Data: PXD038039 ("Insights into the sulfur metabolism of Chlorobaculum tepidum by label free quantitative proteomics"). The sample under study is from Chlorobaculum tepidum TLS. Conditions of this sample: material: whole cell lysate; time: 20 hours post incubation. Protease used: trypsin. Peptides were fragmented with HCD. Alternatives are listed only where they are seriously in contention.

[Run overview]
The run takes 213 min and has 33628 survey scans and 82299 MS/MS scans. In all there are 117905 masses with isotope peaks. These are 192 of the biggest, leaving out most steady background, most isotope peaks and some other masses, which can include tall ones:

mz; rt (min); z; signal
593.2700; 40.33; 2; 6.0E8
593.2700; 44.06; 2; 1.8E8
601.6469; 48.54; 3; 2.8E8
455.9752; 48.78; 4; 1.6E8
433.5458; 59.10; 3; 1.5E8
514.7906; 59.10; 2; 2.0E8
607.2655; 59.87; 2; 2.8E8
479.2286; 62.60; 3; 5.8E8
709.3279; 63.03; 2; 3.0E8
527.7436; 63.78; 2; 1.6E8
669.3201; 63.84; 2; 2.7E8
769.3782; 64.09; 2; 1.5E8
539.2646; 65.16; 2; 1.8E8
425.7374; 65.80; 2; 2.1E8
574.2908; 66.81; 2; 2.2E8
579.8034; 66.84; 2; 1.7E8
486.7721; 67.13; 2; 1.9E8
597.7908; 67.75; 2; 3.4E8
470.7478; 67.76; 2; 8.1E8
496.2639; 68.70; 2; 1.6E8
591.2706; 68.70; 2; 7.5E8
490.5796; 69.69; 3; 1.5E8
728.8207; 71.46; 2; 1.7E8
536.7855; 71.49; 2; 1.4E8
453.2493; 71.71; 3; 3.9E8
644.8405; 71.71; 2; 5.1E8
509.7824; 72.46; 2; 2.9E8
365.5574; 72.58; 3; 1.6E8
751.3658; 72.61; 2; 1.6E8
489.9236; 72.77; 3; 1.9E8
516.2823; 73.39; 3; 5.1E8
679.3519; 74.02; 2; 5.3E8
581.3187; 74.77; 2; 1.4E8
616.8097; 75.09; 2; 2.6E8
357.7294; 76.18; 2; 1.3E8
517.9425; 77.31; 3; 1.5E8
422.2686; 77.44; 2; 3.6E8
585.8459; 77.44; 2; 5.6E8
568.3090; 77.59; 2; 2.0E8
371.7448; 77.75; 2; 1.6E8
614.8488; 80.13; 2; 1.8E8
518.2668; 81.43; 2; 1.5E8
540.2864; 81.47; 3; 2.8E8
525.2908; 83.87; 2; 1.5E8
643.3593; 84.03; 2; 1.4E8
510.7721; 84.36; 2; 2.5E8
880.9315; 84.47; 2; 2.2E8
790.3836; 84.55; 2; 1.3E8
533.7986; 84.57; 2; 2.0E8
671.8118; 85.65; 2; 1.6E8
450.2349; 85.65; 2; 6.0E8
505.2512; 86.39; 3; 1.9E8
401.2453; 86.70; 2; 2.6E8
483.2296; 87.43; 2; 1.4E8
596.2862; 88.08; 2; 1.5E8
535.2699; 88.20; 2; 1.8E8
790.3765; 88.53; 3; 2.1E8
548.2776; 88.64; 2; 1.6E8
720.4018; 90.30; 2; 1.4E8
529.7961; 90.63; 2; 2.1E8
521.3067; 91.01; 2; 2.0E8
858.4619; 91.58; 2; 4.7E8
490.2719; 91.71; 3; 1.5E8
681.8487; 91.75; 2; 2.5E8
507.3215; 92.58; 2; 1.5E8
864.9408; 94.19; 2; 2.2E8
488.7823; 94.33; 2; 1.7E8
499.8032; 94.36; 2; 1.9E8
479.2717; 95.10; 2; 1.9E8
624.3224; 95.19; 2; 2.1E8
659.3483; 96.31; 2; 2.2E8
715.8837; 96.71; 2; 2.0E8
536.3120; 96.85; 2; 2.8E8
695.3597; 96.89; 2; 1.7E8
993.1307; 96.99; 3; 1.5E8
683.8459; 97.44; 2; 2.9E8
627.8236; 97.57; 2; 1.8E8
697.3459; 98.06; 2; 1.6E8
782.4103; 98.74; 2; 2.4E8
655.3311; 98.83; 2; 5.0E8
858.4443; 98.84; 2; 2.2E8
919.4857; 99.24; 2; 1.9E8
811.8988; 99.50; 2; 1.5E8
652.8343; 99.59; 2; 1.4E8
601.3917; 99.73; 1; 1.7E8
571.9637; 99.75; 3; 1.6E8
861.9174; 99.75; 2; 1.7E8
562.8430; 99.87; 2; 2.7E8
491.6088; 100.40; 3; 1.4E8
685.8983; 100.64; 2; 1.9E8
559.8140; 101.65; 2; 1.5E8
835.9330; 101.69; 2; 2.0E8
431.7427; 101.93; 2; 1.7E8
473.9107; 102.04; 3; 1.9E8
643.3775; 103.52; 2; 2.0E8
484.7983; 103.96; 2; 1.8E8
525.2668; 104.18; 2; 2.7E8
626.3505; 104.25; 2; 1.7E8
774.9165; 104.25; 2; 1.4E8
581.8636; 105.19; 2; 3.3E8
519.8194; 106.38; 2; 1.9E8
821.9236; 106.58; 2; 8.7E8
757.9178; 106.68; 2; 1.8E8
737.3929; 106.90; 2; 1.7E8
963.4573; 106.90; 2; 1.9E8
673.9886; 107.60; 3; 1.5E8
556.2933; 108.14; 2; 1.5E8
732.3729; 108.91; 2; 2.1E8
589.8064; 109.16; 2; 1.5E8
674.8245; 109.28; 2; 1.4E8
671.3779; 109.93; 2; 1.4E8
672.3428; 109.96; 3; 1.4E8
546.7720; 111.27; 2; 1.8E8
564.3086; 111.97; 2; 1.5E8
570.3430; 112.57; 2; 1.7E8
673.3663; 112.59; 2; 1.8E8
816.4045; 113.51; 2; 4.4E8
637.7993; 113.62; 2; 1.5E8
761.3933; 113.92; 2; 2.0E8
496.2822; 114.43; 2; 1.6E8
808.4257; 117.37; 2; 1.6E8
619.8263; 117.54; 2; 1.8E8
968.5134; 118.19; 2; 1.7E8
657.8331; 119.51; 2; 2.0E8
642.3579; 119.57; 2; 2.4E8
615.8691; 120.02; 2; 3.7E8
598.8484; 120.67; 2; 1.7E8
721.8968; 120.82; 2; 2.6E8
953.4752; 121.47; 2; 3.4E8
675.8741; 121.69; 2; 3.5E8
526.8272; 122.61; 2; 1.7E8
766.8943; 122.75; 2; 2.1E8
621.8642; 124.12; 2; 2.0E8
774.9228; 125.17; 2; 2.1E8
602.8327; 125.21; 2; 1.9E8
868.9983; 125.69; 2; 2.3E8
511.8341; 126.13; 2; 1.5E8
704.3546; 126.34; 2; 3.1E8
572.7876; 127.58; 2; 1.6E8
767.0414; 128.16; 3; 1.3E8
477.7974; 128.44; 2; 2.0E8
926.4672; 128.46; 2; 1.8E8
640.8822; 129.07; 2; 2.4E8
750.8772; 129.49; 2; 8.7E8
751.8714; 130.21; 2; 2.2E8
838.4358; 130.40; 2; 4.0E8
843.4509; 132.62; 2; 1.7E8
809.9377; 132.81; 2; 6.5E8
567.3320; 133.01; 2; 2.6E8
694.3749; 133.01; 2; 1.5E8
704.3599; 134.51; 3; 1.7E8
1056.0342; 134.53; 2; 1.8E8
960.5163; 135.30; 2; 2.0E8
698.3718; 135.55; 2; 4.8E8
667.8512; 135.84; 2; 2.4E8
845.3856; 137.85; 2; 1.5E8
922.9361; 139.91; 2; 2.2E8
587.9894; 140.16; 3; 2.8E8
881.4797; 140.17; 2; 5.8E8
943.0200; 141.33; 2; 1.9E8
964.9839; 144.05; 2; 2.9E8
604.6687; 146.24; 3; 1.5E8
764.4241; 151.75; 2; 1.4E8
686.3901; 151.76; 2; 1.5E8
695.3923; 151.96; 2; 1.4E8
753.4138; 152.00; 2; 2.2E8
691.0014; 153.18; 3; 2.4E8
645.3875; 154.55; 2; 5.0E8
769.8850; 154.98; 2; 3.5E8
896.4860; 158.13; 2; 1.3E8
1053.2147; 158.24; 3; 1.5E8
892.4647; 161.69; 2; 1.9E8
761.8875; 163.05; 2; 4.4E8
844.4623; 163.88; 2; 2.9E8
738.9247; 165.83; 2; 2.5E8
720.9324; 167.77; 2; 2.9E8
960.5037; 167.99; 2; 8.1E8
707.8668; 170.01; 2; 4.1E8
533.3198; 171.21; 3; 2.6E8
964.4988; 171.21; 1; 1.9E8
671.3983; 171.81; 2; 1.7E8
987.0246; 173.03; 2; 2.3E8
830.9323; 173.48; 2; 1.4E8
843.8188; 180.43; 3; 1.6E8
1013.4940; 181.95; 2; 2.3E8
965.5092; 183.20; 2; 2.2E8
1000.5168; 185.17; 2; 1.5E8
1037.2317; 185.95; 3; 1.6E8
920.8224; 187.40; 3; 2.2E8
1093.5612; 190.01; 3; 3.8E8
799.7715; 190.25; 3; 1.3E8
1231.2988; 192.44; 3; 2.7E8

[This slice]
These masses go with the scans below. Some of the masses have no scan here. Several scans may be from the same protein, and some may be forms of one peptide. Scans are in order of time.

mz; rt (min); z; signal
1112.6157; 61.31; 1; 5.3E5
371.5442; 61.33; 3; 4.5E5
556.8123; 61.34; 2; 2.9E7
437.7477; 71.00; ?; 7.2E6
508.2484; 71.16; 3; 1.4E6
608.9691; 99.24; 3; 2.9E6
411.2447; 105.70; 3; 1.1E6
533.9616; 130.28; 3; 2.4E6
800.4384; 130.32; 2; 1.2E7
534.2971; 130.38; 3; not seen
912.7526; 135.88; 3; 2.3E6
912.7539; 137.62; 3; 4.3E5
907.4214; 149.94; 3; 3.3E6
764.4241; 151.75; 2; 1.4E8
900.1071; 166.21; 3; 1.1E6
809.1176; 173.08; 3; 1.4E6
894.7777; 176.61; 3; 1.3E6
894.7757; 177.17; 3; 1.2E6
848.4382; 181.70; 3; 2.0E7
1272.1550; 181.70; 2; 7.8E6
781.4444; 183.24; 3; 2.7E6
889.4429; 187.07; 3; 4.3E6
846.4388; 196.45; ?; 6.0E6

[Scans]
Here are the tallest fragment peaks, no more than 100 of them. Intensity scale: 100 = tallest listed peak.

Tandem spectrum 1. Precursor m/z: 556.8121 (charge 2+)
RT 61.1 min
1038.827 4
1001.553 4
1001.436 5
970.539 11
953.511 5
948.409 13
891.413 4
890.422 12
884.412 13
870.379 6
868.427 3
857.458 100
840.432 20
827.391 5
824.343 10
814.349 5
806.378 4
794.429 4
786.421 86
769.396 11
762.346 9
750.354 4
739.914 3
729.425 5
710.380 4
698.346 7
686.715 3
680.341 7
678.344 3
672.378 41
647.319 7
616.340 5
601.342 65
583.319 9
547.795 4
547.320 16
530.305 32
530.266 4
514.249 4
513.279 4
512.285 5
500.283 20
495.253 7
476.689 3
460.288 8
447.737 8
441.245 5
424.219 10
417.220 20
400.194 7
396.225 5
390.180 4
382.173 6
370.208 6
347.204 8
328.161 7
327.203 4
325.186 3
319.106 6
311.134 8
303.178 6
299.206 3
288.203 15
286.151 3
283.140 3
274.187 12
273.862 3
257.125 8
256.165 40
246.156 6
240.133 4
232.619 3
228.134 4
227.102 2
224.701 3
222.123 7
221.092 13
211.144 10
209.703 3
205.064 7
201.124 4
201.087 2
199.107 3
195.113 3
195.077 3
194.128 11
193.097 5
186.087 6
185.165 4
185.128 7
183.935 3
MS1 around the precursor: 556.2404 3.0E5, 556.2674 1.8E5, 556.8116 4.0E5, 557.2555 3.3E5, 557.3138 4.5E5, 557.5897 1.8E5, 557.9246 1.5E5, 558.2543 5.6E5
Annotation: 303.178: y2+; 417.220: y3+; 530.305: y4+; 601.342: y5+; 672.378: y6+; 786.421: y7+; 857.458: y8+; 970.539: y9+; 256.165: b3+; 327.203: b4+; 441.245: b5+; 512.285: b6+; 583.319: b7+; 286.151: y2-NH3+; 400.194: y3-NH3+; 513.279: y4-NH3+; 769.396: y7-NH3+; 840.432: y8-NH3+; 953.511: y9-NH3+; 424.219: b5-NH3+; 495.253: b6-NH3+; 299.206: a4+; 185.128: internal AI; 186.087: internal AN; 228.134: internal LN; 257.125: internal ANA; 328.161: internal ANAA; 370.208: internal AIAN
Candidate peptides:
  AAIANAALNQR - high
Looks chimeric with: YGEDM[Oxidation]PEVR (2+), giving 221.092: b2+; 274.187: y2+; 500.283: y4+; 647.319: y5+; 762.346: y6+; 948.409: y8+

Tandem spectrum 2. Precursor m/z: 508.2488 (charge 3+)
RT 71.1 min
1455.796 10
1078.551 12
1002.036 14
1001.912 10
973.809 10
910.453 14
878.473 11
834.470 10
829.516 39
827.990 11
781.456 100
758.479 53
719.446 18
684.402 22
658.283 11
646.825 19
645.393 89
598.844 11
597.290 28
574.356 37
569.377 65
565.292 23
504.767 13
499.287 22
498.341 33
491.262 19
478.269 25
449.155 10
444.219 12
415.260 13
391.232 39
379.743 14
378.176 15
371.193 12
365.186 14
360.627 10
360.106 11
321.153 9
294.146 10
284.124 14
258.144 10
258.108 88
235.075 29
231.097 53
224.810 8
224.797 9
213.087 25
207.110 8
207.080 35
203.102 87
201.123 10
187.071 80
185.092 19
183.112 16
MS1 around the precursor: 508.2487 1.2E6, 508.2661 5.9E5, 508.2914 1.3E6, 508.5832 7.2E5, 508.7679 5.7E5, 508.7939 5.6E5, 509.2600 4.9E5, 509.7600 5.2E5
Annotation: 294.146: y2+; 365.186: y3+; 478.269: y4+; 719.446: y6+; 834.470: y7+; 1078.551: y9+; 597.290: y10++; 646.825: y11++; 231.097: b2+; 565.292: y10-CH4SO++; 213.087: b2-H2O+; 203.102: a2+; 360.106: internal DDE
Candidate peptides:
  TEVDDEDLKLAM[Oxidation]K - high
Looks chimeric with: M[Oxidation]SPDAPIIR (2+), giving 235.075: b2+; 498.341: y4+; 569.377: y5+; 684.402: y6+; 781.456: y7+

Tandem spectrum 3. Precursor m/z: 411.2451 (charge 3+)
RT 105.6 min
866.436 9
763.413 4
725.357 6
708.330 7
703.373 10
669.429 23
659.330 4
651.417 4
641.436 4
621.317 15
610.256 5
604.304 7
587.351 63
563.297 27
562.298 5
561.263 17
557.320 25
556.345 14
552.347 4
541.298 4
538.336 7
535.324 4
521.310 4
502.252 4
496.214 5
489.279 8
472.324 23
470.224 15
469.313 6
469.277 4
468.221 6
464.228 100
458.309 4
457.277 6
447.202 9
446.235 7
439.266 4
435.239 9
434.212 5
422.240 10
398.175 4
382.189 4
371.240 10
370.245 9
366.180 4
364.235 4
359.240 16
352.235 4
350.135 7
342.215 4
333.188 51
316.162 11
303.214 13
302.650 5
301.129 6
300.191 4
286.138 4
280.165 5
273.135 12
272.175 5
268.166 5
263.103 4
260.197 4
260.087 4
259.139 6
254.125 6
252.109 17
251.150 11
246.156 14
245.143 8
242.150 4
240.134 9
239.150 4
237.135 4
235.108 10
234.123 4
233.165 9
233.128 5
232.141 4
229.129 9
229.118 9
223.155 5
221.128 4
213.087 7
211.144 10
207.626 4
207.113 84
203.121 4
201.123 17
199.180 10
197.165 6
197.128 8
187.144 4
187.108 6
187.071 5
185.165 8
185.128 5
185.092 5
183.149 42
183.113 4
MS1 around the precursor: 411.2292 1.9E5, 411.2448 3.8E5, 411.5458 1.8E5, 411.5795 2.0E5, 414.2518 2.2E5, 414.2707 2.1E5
Annotation: 333.188: y3+; 464.228: y4+; 563.297: y5+; 763.413: y7+; 370.245: b3+; 469.313: b4+; 556.345: b5+; 669.429: b6+; 259.139: y2-NH3+; 316.162: y3-NH3+; 447.202: y4-NH3+; 239.150: b2-H2O+; 240.134: b2-NH3+; 352.235: b3-H2O+; 538.336: b5-H2O+; 651.417: b6-H2O+; 641.436: a6+; 300.191: internal IVS
Candidate peptides:
  KQIVSLVMGTR - high

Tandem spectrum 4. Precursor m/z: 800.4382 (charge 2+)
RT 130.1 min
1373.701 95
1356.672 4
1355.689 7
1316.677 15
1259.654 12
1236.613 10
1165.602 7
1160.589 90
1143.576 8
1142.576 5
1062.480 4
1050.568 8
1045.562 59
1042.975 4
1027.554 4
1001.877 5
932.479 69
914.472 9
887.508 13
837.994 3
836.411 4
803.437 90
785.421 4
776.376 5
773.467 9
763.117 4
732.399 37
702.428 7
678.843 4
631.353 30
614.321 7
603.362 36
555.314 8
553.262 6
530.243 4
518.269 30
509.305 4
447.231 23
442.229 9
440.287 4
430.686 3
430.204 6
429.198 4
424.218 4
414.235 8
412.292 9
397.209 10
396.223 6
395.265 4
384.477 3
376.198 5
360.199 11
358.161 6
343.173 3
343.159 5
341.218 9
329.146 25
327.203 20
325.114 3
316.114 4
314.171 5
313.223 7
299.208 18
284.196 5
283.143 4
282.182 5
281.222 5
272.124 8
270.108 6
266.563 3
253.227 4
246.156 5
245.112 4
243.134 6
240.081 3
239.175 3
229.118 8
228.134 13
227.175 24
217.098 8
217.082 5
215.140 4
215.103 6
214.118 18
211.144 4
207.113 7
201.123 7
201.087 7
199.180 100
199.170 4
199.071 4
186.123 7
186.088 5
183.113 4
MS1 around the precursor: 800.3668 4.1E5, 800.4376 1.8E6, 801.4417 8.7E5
Annotation: 360.199: y3+; 447.231: y4+; 518.269: y5+; 631.353: y6+; 732.399: y7+; 803.437: y8+; 932.479: y9+; 1045.562: y10+; 1160.589: y11+; 1259.654: y12+; 1316.677: y13+; 1373.701: y14+; 227.175: b2+; 284.196: b3+; 341.218: b4+; 440.287: b5+; 555.314: b6+; 343.173: y3-NH3+; 430.204: y4-NH3+; 614.321: y6-NH3+; 785.421: y8-H2O+; 914.472: y9-H2O+; 1027.554: y10-H2O+; 1142.576: y11-H2O+; 1355.689: y14-H2O+; 1356.672: y14-NH3+; 678.843: y14-NH3++; 199.180: a2+; 313.223: a4+; 412.292: a5+; 186.088: internal GQ; 201.087: internal EA; 201.123: internal DL-CO; 214.118: internal GGV; 215.103: internal VD; 215.140: internal TL; 228.134: internal IGG; 229.118: internal DL; 243.134: internal LE; 272.124: internal GVD; 314.171: internal LEA; 327.203: internal IGGV; 329.146: internal GGVD; 358.161: internal DLE; 429.198: internal DLEA
Candidate peptides:
  LIGGVDLEATLASGQR - high
Looks chimeric with: FSEADYNAVPIFAR (2+), giving 246.156: y2+; 603.362: y5+; 702.428: y6+; 773.467: y7+; 887.508: y8+; 1050.568: y9+; 1165.602: y10+

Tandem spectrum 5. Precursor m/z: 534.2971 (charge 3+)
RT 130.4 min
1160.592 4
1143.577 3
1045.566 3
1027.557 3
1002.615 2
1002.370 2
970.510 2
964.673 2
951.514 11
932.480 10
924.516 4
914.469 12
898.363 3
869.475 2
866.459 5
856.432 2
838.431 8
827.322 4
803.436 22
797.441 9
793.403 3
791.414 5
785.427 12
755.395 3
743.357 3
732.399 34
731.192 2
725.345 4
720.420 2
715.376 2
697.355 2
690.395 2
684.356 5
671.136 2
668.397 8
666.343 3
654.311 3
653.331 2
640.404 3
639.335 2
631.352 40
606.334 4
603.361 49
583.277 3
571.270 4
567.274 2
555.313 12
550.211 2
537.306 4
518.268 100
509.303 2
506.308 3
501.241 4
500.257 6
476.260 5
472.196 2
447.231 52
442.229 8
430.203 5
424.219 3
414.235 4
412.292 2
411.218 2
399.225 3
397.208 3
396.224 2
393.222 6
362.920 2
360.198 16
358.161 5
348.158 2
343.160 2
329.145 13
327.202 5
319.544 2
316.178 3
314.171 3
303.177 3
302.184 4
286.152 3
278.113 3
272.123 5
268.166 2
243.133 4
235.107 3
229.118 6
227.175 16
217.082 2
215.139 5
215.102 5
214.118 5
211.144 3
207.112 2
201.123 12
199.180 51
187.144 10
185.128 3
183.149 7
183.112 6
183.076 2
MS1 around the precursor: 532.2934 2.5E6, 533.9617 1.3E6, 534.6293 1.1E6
Annotation: 303.177: y2+; 360.198: y3+; 447.231: y4+; 518.268: y5+; 631.352: y6+; 316.178: y6++; 732.399: y7+; 803.436: y8+; 932.480: y9+; 1045.566: y10+; 1160.592: y11+; 227.175: b2+; 555.313: b6+; 668.397: b7+; 797.441: b8+; 286.152: y2-NH3+; 430.203: y4-NH3+; 500.257: y5-H2O+; 501.241: y5-NH3+; 715.376: y7-NH3+; 785.427: y8-H2O+; 914.469: y9-H2O+; 1027.557: y10-H2O+; 537.306: b6-H2O+; 951.514: b10-H2O+; 199.180: a2+; 640.404: a7+; 185.128: internal LA; 187.144: internal TL-CO; 201.123: internal DL-CO; 214.118: internal GGV; 215.102: internal VD; 215.139: internal TL; 229.118: internal DL; 243.133: internal LE; 272.123: internal GVD; 314.171: internal LEA; 327.202: internal IGGV; 329.145: internal GGVD; 358.161: internal DLE
Candidate peptides:
  LIGGVDLEATLASGQR picked at isotope +1 - high

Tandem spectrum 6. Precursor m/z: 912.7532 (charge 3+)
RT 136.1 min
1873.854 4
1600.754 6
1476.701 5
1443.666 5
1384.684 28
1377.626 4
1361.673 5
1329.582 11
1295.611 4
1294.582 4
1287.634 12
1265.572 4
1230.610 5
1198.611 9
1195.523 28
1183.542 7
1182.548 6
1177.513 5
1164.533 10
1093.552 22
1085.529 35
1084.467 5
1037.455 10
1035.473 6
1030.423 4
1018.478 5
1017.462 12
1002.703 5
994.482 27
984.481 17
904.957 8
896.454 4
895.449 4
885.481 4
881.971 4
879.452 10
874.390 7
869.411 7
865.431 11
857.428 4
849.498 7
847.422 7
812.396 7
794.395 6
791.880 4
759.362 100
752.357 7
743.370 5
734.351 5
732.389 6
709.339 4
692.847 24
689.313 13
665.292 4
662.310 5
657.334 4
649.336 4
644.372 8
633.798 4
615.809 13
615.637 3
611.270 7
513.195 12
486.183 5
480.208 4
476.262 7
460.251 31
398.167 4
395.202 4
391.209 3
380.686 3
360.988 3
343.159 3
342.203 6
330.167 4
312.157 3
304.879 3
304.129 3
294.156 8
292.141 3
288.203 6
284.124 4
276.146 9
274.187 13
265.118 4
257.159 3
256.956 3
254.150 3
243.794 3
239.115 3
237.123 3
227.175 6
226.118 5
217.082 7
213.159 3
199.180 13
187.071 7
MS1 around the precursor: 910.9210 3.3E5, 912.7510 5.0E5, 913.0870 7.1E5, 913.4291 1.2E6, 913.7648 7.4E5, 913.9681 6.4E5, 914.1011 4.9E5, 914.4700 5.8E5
Annotation: 274.187: y2+; 460.251: y4+; 662.310: y6+; 759.362: y7+; 874.390: y8+; 1037.455: y9+; 1195.523: y11+; 1294.582: y12+; 187.071: b2+; 752.357: b7+; 1035.473: b10+; 1182.548: b11+; 1329.582: b12+; 665.292: b12++; 257.159: y2-NH3+; 1177.513: y11-H2O+; 734.351: b7-H2O+; 1017.462: b10-H2O+; 1164.533: b11-H2O+; 1265.572: b12-CH4SO+; 284.124: internal PAD; 312.157: internal LSE-H2O; 330.167: internal LSE; 486.183: internal PSDGE; 1183.542: b11+ iso1
Candidate peptides:
  EGLSEVHPADFM[Oxidation]LVGTYDPSDGEVR - high

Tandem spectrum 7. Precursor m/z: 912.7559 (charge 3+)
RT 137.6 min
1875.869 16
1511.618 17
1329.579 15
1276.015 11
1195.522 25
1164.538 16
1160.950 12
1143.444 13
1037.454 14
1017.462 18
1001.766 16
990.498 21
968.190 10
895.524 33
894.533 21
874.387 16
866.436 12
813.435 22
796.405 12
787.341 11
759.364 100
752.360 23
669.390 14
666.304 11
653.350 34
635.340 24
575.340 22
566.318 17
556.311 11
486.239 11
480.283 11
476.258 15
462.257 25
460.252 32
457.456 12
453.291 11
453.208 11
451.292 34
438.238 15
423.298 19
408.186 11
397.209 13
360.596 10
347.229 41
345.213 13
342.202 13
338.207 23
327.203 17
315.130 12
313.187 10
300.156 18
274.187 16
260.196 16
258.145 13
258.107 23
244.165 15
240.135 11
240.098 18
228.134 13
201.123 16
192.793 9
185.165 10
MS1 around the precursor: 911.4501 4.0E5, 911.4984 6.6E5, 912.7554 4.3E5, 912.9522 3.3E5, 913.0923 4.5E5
The same precursor as scan 6, but 2 min later. Shared peaks include scan 6's b7+, b12+, y2+, y4+, y7+, y8+, y9+ and y11+.
Annotation: 274.187: y2+; 460.252: y4+; 759.364: y7+; 874.387: y8+; 1037.454: y9+; 1195.522: y11+; 300.156: b3+; 752.360: b7+; 1329.579: b12+; 1017.462: b10-H2O+; 1164.538: b11-H2O+; 240.135: internal GLS-H2O; 258.145: internal GLS; 453.208: internal SEVH
Candidate peptides:
  EGLSEVHPADFM[Oxidation]LVGTYDPSDGEVR - fairly high

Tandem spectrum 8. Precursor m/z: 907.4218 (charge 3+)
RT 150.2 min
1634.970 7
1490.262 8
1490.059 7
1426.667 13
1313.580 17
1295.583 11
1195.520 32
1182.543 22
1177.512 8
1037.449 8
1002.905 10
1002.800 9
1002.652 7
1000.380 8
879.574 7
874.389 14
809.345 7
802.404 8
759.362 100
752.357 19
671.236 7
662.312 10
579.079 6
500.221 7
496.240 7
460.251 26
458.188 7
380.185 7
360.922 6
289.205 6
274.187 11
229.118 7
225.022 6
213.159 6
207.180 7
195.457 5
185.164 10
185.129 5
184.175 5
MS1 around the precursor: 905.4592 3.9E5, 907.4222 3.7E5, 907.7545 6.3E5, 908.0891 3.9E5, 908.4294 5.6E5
Compared with scan 6, the neutral mass is about 15.99 Da lighter. Shared peaks include that scan's b11+, y2+, y4+, y6+, y7+, y8+, y9+ and y11+. Shifted by that mass: scan 6's b12+ to 1313.580.
Annotation: 274.187: y2+; 460.251: y4+; 662.312: y6+; 759.362: y7+; 380.185: y7++; 874.389: y8+; 1037.449: y9+; 1195.520: y11+; 752.357: b7+; 1182.543: b11+; 1313.580: b12+; 1426.667: b13+; 1177.512: y11-H2O+; 185.164: internal LV-CO; 213.159: internal LV; 229.118: internal EV
Candidate peptides:
  EGLSEVHPADFMLVGTYDPSDGEVR - fairly high

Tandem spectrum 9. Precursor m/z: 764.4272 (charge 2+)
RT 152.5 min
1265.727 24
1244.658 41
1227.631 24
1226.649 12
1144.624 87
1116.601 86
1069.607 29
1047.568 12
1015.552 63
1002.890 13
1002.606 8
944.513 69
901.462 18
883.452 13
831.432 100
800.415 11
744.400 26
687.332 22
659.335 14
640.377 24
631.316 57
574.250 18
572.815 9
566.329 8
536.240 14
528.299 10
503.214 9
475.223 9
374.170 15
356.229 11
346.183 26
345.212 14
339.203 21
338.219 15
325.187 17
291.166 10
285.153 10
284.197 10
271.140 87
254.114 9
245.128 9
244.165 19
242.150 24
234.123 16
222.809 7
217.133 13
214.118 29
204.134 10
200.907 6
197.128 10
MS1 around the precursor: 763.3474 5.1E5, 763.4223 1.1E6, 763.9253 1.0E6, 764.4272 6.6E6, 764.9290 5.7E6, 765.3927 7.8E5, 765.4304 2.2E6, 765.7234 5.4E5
Annotation: 346.183: y3+; 475.223: y4+; 631.316: y6+; 744.400: y7+; 831.432: y8+; 944.513: y9+; 1015.552: y10+; 1116.601: y11+; 1244.658: y12+; 284.197: b3+; 1226.649: y12-H2O+; 1227.631: y12-NH3+; 566.329: b6-H2O+; 242.150: internal IQ
Candidate peptides:
  GLIQTAISLGVEGNR - high
Looks chimeric with: VNGLPFEEALLTPK (2+), giving 214.118: b2+; 244.165: y2+; 271.140: b3+; 345.212: y3+; 1047.568: y9+; 1144.624: y10+

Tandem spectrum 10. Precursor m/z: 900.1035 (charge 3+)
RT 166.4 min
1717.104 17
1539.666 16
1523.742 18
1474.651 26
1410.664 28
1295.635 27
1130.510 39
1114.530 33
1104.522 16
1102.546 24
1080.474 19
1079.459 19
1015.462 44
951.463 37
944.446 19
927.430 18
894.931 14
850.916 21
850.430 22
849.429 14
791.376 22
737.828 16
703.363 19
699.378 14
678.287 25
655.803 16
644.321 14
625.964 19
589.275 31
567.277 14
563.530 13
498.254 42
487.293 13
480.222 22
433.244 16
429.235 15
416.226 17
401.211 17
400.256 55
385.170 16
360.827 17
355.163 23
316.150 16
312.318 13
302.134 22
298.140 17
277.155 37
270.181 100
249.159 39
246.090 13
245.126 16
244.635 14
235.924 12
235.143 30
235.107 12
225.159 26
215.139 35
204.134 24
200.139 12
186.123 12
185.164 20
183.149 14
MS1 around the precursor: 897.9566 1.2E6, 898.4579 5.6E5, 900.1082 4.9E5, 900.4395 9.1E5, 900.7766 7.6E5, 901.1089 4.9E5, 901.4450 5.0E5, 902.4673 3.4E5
Annotation: 480.222: y4+; 1079.459: y9+; 270.181: b3+; 433.244: b4+; 245.126: y2-NH3+; 416.226: y4-CH4SO+; 678.287: y6-CH4SO+; 791.376: y7-CH4SO+; 1015.462: y9-CH4SO+; 1114.530: y10-CH4SO+; 1474.651: y14-CH4SO+
Candidate peptides:
  GVLYVDSLSLLDSSAVSHIM[Oxidation]DAM[Oxidation]SR - low

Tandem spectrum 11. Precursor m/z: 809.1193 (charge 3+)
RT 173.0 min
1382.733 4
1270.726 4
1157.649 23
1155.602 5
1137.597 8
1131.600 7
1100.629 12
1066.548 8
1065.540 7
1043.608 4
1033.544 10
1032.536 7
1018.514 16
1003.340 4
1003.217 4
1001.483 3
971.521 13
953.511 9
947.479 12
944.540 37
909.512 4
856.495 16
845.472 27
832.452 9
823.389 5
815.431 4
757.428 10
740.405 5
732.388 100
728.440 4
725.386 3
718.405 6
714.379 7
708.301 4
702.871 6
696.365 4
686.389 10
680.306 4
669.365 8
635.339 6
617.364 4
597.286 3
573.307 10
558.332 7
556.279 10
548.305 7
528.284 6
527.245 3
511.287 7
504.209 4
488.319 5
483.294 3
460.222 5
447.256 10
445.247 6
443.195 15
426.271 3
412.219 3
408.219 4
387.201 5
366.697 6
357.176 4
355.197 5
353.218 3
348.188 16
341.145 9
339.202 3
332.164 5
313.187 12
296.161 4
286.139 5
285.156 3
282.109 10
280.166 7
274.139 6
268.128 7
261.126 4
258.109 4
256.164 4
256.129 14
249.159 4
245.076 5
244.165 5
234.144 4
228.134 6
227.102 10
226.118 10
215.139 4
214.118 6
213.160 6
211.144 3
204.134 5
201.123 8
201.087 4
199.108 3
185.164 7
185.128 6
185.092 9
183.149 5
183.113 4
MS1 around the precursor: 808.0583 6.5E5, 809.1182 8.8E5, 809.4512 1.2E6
Annotation: 204.134: y2+; 348.188: y4+; 447.256: y5+; 548.305: y6+; 635.339: y7+; 732.388: y8+; 366.697: y8++; 845.472: y9+; 944.540: y10+; 1043.608: y11+; 1100.629: y12+; 1157.649: y13+; 1270.726: y14+; 313.187: b3+; 460.222: b4+; 573.307: b5+; 686.389: b6+; 757.428: b7+; 856.495: b8+; 971.521: b9+; 1155.602: b11+; 1382.733: b14+; 274.139: y3-NH3+; 714.379: y8-H2O+; 296.161: b3-NH3+; 443.195: b4-NH3+; 556.279: b5-NH3+; 669.365: b6-NH3+; 740.405: b7-NH3+; 953.511: b9-H2O+; 1137.597: b11-H2O+; 183.113: internal SL-H2O; 183.149: internal IP-CO; 185.092: internal PS; 185.128: internal AL; 185.164: internal VI-CO; 201.123: internal SL; 211.144: internal IP; 213.160: internal VI; 214.118: internal GGV; 228.134: internal LGG; 256.164: internal GVV; 261.126: internal LM[Oxidation]; 286.139: internal AVD; 332.164: internal ALM[Oxidation]; 355.197: internal PSLG; 412.219: internal PSLGG; 445.247: internal ALM[Oxidation]L; 511.287: internal PSLGGV
Candidate peptides:
  QALM[Oxidation]LLAVDPSLGGVVIPSTVGSGK - high

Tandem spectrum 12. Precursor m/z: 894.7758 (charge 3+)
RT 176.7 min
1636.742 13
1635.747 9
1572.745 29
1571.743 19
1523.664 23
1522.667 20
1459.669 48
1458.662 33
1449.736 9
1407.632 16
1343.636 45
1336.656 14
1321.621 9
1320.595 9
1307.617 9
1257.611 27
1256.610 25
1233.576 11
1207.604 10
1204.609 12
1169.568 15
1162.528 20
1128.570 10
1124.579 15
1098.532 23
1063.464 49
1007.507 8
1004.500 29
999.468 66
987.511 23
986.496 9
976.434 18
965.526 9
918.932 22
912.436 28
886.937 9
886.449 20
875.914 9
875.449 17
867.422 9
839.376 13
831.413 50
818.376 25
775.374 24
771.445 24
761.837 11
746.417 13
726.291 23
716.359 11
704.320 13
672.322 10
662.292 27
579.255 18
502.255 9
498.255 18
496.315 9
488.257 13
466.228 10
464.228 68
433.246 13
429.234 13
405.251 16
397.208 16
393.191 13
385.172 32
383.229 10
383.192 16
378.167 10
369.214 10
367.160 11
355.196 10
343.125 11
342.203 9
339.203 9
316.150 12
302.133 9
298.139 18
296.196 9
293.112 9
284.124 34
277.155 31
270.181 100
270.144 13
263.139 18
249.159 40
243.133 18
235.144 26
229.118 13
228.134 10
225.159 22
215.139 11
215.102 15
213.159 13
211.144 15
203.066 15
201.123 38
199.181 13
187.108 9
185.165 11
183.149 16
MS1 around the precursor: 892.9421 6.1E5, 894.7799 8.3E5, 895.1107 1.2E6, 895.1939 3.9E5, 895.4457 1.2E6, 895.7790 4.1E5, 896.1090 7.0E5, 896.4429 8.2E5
Annotation: 393.191: y3+; 464.228: y4+; 579.255: y5+; 726.291: y6+; 839.376: y7+; 976.434: y8+; 1063.464: y9+; 1162.528: y10+; 1233.576: y11+; 1320.595: y12+; 1407.632: y13+; 704.320: y13++; 1522.667: y14+; 761.837: y14++; 1635.747: y15+; 818.376: y15++; 270.181: b3+; 433.246: b4+; 1449.736: b14+; 662.292: y6-CH4SO+; 775.374: y7-CH4SO+; 912.436: y8-CH4SO+; 999.468: y9-CH4SO+; 1098.532: y10-CH4SO+; 1169.568: y11-CH4SO+; 1256.610: y12-CH4SO+; 1343.636: y13-CH4SO+; 672.322: y13-CH4SO++; 1458.662: y14-CH4SO+; 1571.743: y15-CH4SO+; 716.359: b7-H2O+; 405.251: a4+; 284.124: internal VDS-H2O; 298.139: internal DSL-H2O; 302.133: internal VDS; 316.150: internal DSL; 342.203: internal LLD; 378.167: internal YVD; 429.234: internal SLLD; 1257.611: y12-CH4SO+ iso1; 1459.669: y14-CH4SO+ iso1; 1523.664: y14+ iso1; 1572.745: y15-CH4SO+ iso1; 1636.742: y15+ iso1
Candidate peptides:
  GVLYVDSLSLLDSSAVSHIM[Oxidation]DAMSR - high
Looks chimeric with: LPADVVQLEYELEYGTDKIEM[Oxidation]HTDALVQGQR (4+), giving 211.144: b2+; 397.208: b4+; 488.257: y4+; 771.445: y7+; 965.526: b9+; 1124.579: y10+

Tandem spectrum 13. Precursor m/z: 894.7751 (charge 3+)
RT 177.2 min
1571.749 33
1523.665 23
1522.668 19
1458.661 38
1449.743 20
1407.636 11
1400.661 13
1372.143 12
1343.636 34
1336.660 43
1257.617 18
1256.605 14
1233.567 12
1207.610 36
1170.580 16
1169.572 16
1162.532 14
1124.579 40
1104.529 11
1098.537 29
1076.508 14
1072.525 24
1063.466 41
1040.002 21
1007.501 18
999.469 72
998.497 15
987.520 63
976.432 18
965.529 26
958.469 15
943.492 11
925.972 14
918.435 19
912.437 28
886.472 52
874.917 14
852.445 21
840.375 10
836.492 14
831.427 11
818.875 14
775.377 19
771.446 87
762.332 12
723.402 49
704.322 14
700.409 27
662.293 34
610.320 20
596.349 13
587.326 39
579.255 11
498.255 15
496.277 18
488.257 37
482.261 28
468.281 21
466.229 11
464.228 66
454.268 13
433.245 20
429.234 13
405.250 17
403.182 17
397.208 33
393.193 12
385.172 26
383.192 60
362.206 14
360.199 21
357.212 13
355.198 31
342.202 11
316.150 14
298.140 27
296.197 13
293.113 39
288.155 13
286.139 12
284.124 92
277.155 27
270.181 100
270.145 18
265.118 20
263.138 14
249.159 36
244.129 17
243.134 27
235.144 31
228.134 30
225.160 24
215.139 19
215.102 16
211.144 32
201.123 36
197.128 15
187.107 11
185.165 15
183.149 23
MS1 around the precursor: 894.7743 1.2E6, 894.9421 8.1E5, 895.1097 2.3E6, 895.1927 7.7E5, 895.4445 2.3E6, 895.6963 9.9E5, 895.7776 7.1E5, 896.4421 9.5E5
Same precursor as scan 12. Recurring here: that scan's y5+, y8+, y9+, y10+, y11+, y13+, y13++ and y14+.
Annotation: 393.193: y3+; 464.228: y4+; 579.255: y5+; 976.432: y8+; 1063.466: y9+; 1162.532: y10+; 1233.567: y11+; 1407.636: y13+; 704.322: y13++; 1522.668: y14+; 874.917: y16++; 918.435: y17++; 270.181: b3+; 433.245: b4+; 1449.743: b14+; 662.293: y6-CH4SO+; 775.377: y7-CH4SO+; 912.437: y8-CH4SO+; 999.469: y9-CH4SO+; 1098.537: y10-CH4SO+; 1169.572: y11-CH4SO+; 1256.605: y12-CH4SO+; 1343.636: y13-CH4SO+; 1458.661: y14-CH4SO+; 1571.749: y15-CH4SO+; 405.250: a4+; 1170.580: y11-CH4SO+ iso1; 1257.617: y12-CH4SO+ iso1; 1523.665: y14+ iso1
Candidate peptides:
  GVLYVDSLSLLDSSAVSHIM[Oxidation]DAMSR - high
Looks chimeric with: LPADVVQLEYELEYGTDKIEM[Oxidation]HTDALVQGQR (4+), giving 211.144: b2+; 360.199: y3+; 397.208: b4+; 488.257: y4+; 496.277: b5+; 587.326: y5+; 700.409: y6+; 723.402: b7+; 771.446: y7+; 836.492: b8+; 886.472: y8+; 965.529: b9+; 987.520: y9+; 1124.579: y10+; 1400.661: y12+

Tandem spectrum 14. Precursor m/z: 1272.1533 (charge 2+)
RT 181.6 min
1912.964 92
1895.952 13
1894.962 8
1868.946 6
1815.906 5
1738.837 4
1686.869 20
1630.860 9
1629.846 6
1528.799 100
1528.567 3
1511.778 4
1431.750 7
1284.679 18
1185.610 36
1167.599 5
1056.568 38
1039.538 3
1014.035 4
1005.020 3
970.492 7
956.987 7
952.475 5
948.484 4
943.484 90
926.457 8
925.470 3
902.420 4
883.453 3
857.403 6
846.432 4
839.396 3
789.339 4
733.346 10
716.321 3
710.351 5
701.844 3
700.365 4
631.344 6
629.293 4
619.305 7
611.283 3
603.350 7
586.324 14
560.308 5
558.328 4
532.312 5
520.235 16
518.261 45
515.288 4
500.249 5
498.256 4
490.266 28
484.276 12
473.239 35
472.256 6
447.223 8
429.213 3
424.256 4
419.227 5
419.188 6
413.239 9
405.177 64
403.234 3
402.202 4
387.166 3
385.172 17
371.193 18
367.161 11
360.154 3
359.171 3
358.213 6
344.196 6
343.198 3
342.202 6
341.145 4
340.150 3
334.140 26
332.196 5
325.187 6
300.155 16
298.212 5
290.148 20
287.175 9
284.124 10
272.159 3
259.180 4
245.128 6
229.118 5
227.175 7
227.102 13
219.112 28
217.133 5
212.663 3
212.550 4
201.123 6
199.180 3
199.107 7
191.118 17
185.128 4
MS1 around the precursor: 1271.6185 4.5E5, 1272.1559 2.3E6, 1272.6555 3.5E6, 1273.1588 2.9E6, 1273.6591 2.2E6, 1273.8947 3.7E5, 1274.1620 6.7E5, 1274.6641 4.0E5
Annotation: 419.188: y3+; 520.235: y4+; 619.305: y5+; 733.346: y6+; 846.432: y7+; 943.484: y8+; 1056.568: y9+; 1185.610: y10+; 1284.679: y11+; 1431.750: y12+; 1528.799: y13+; 1629.846: y14+; 1686.869: y15+; 1815.906: y16+; 1912.964: y17+; 956.987: y17++; 219.112: b2+; 290.148: b3+; 405.177: b4+; 518.261: b5+; 631.344: b6+; 716.321: y6-NH3+; 925.470: y8-H2O+; 926.457: y8-NH3+; 1039.538: y9-NH3+; 1167.599: y10-H2O+; 1511.778: y13-NH3+; 1894.962: y17-H2O+; 1895.952: y17-NH3+; 1005.020: y18-NH3++; 387.166: b4-H2O+; 500.249: b5-H2O+; 191.118: a2+; 490.266: a5+; 603.350: a6+; 199.107: internal TP; 199.180: internal IL-CO; 201.123: internal VT; 217.133: internal PF-CO; 227.102: internal PE; 227.175: internal IL; 229.118: internal DI; 245.128: internal PF; 284.124: internal PEG; 300.155: internal ADI; 325.187: internal PLN; 334.140: internal FAD; 342.202: internal DIL; 344.196: internal PFV; 385.172: internal PEGT; 413.239: internal ADIL; 424.256: internal PLNV; 447.223: internal FADI; 473.239: internal PFVE; 586.324: internal PFVEL; 629.293: internal PEGTPF; 1630.860: y14+ iso1
Candidate peptides:
  AFADILPEGTPFVELPLNVTEDR - high

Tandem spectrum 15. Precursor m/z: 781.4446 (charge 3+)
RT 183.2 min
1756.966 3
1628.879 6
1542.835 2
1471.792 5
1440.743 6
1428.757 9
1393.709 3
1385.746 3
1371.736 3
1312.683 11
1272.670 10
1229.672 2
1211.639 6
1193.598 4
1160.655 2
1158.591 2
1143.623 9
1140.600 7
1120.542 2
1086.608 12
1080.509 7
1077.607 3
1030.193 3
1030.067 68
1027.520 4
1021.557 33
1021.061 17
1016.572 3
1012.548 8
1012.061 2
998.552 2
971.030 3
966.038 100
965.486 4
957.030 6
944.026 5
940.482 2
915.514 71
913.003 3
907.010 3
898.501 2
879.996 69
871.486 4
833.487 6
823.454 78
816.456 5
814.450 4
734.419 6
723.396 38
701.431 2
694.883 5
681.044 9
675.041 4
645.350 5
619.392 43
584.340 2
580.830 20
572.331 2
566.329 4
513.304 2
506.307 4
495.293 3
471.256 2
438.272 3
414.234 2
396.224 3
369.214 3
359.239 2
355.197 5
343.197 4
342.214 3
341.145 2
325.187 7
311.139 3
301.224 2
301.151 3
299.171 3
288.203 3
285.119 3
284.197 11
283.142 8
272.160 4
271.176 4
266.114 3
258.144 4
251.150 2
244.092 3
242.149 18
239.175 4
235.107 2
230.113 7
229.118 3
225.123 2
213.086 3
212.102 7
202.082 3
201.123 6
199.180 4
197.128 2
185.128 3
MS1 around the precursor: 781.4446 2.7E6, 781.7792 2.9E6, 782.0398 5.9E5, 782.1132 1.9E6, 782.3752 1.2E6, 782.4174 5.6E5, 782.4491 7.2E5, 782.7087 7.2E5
Annotation: 288.203: y2+; 359.239: y3+; 506.307: y4+; 619.392: y5+; 734.419: y6+; 833.487: y7+; 495.293: y8++; 1160.655: y10+; 580.830: y10++; 645.350: y11++; 694.883: y12++; 723.396: y13++; 823.454: y15++; 879.996: y16++; 915.514: y17++; 966.038: y18++; 1030.067: y19++; 1086.608: y20++; 284.197: b3+; 513.304: b5+; 584.340: b6+; 271.176: y2-NH3+; 342.214: y3-NH3+; 816.456: y7-NH3+; 1143.623: y10-NH3+; 1272.670: y11-NH3+; 1371.736: y12-NH3+; 1428.757: y13-NH3+; 1628.879: y15-NH3+; 814.450: y15-H2O++; 871.486: y16-NH3++; 957.030: y18-H2O++; 1021.061: y19-H2O++; 1021.557: y19-NH3++; 1077.607: y20-H2O++; 566.329: b6-H2O+; 185.128: internal AI; 201.123: internal IS; 212.102: internal QT-H2O; 229.118: internal VE; 230.113: internal QT; 242.149: internal IQ; 258.144: internal SLG; 272.160: internal AIS; 283.142: internal QTA-H2O; 301.151: internal QTA; 325.187: internal IQT-H2O; 343.197: internal IQT; 414.234: internal IQTA
Candidate peptides:
  GLIQTAISLGVEGNRVDIFAIR - high
Looks chimeric with: SNTIFSDGESLLDTYEHLFR (3+), giving 202.082: b2+; 572.331: y4+; 965.486: y7+; 1080.509: y8+; 1193.598: y9+; 1393.709: y11+

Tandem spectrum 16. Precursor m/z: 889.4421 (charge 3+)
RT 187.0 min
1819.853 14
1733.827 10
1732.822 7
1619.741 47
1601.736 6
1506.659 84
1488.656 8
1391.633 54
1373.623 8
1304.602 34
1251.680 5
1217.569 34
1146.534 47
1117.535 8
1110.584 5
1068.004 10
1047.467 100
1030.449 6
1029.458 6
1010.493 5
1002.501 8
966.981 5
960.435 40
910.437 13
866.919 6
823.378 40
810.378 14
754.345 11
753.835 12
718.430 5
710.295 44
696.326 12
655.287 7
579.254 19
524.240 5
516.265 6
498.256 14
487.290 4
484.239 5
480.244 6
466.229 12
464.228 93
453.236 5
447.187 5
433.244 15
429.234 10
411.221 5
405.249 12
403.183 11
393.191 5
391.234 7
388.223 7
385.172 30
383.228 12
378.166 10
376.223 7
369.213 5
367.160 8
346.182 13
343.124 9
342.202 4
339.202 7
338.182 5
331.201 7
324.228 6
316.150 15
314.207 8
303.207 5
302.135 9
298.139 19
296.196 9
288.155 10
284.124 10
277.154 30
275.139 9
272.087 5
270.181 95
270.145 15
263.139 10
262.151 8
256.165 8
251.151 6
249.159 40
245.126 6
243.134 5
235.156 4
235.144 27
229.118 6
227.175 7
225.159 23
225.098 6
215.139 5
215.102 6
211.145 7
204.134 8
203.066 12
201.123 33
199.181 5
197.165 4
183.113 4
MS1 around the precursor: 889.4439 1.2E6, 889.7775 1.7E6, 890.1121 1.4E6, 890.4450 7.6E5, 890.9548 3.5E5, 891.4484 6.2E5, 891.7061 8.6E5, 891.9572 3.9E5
Relative to scan 13, the neutral mass is about 16.00 Da lighter. Shared peaks include scan 13's b3+, b4+, y3+, y4+ and y5+. Shifted by that mass: that scan's y8+ to 960.435, y9+ to 1047.467, y10+ to 1146.534, y11+ to 1217.569, y13+ to 1391.633.
Annotation: 262.151: y2+; 393.191: y3+; 464.228: y4+; 579.254: y5+; 710.295: y6+; 823.378: y7+; 960.435: y8+; 1047.467: y9+; 524.240: y9++; 1146.534: y10+; 1217.569: y11+; 1304.602: y12+; 1391.633: y13+; 696.326: y13++; 1506.659: y14+; 753.835: y14++; 1619.741: y15+; 810.378: y15++; 1732.822: y16+; 866.919: y16++; 1819.853: y17+; 910.437: y17++; 966.981: y18++; 1010.493: y19++; 1068.004: y20++; 1117.535: y21++; 270.181: b3+; 433.244: b4+; 245.126: y2-NH3+; 403.183: y7-H2O++; 1029.458: y9-H2O+; 1030.449: y9-NH3+; 1373.623: y13-H2O+; 1488.656: y14-H2O+; 1601.736: y15-H2O+; 405.249: a4+; 183.113: internal SL-H2O; 199.181: internal LL-CO; 201.123: internal SL; 203.066: internal DS; 215.102: internal VD; 225.098: internal SH; 227.175: internal LL; 229.118: internal LD; 235.144: internal YV-CO; 249.159: internal LY-CO; 251.151: internal HI; 263.139: internal YV; 270.145: internal SLS-H2O; 277.154: internal LY; 284.124: internal VDS-H2O; 288.155: internal SLS; 296.196: internal LSL-H2O; 298.139: internal DSL-H2O; 302.135: internal VDS; 314.207: internal LSL; 316.150: internal DSL; 338.182: internal SHI; 342.202: internal LLD; 376.223: internal VLY; 378.166: internal YVD; 429.234: internal SLLD; 1733.827: y16+ iso1
Candidate peptides:
  GVLYVDSLSLLDSSAVSHIMDAMSR - high

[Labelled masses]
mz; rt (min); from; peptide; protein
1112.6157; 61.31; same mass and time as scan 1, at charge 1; AAIANAALNQR; bchD
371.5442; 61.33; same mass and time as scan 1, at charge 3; AAIANAALNQR; bchD
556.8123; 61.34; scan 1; AAIANAALNQR; bchD
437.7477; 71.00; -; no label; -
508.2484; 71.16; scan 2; TEVDDEDLKLAM[Oxidation]K; bchD
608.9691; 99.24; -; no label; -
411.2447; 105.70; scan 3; KQIVSLVMGTR; bchD
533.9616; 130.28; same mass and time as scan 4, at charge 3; LIGGVDLEATLASGQR; bchD
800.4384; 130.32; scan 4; LIGGVDLEATLASGQR; bchD
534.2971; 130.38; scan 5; LIGGVDLEATLASGQR picked at isotope +1; bchD
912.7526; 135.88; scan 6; EGLSEVHPADFM[Oxidation]LVGTYDPSDGEVR; bchD
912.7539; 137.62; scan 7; EGLSEVHPADFM[Oxidation]LVGTYDPSDGEVR; bchD
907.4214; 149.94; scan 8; EGLSEVHPADFMLVGTYDPSDGEVR; bchD
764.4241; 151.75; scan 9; GLIQTAISLGVEGNR; bchD
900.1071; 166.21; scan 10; GVLYVDSLSLLDSSAVSHIM[Oxidation]DAM[Oxidation]SR (uncertain); bchD, if the peptide is right
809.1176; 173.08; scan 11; QALM[Oxidation]LLAVDPSLGGVVIPSTVGSGK; bchD
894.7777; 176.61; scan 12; GVLYVDSLSLLDSSAVSHIM[Oxidation]DAMSR; bchD
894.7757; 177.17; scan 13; GVLYVDSLSLLDSSAVSHIM[Oxidation]DAMSR; bchD
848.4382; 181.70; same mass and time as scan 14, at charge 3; AFADILPEGTPFVELPLNVTEDR; bchD
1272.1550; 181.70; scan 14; AFADILPEGTPFVELPLNVTEDR; bchD
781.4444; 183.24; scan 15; GLIQTAISLGVEGNRVDIFAIR; bchD
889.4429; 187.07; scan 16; GVLYVDSLSLLDSSAVSHIMDAMSR; bchD
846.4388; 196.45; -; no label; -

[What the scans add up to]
- Scans 1, 2, 3, 4, 5, 6, 7, 8, 9, 11, 12, 13, 14, 15 and 16: 10 peptides of Magnesium-chelatase 67 kDa subunit (bchD, Q93SW0). These scans cover residues 15-39, 45-83, 96-120, 128-152, 175-185 and 220-265 of its 620 residues. Scan 10 may belong here too.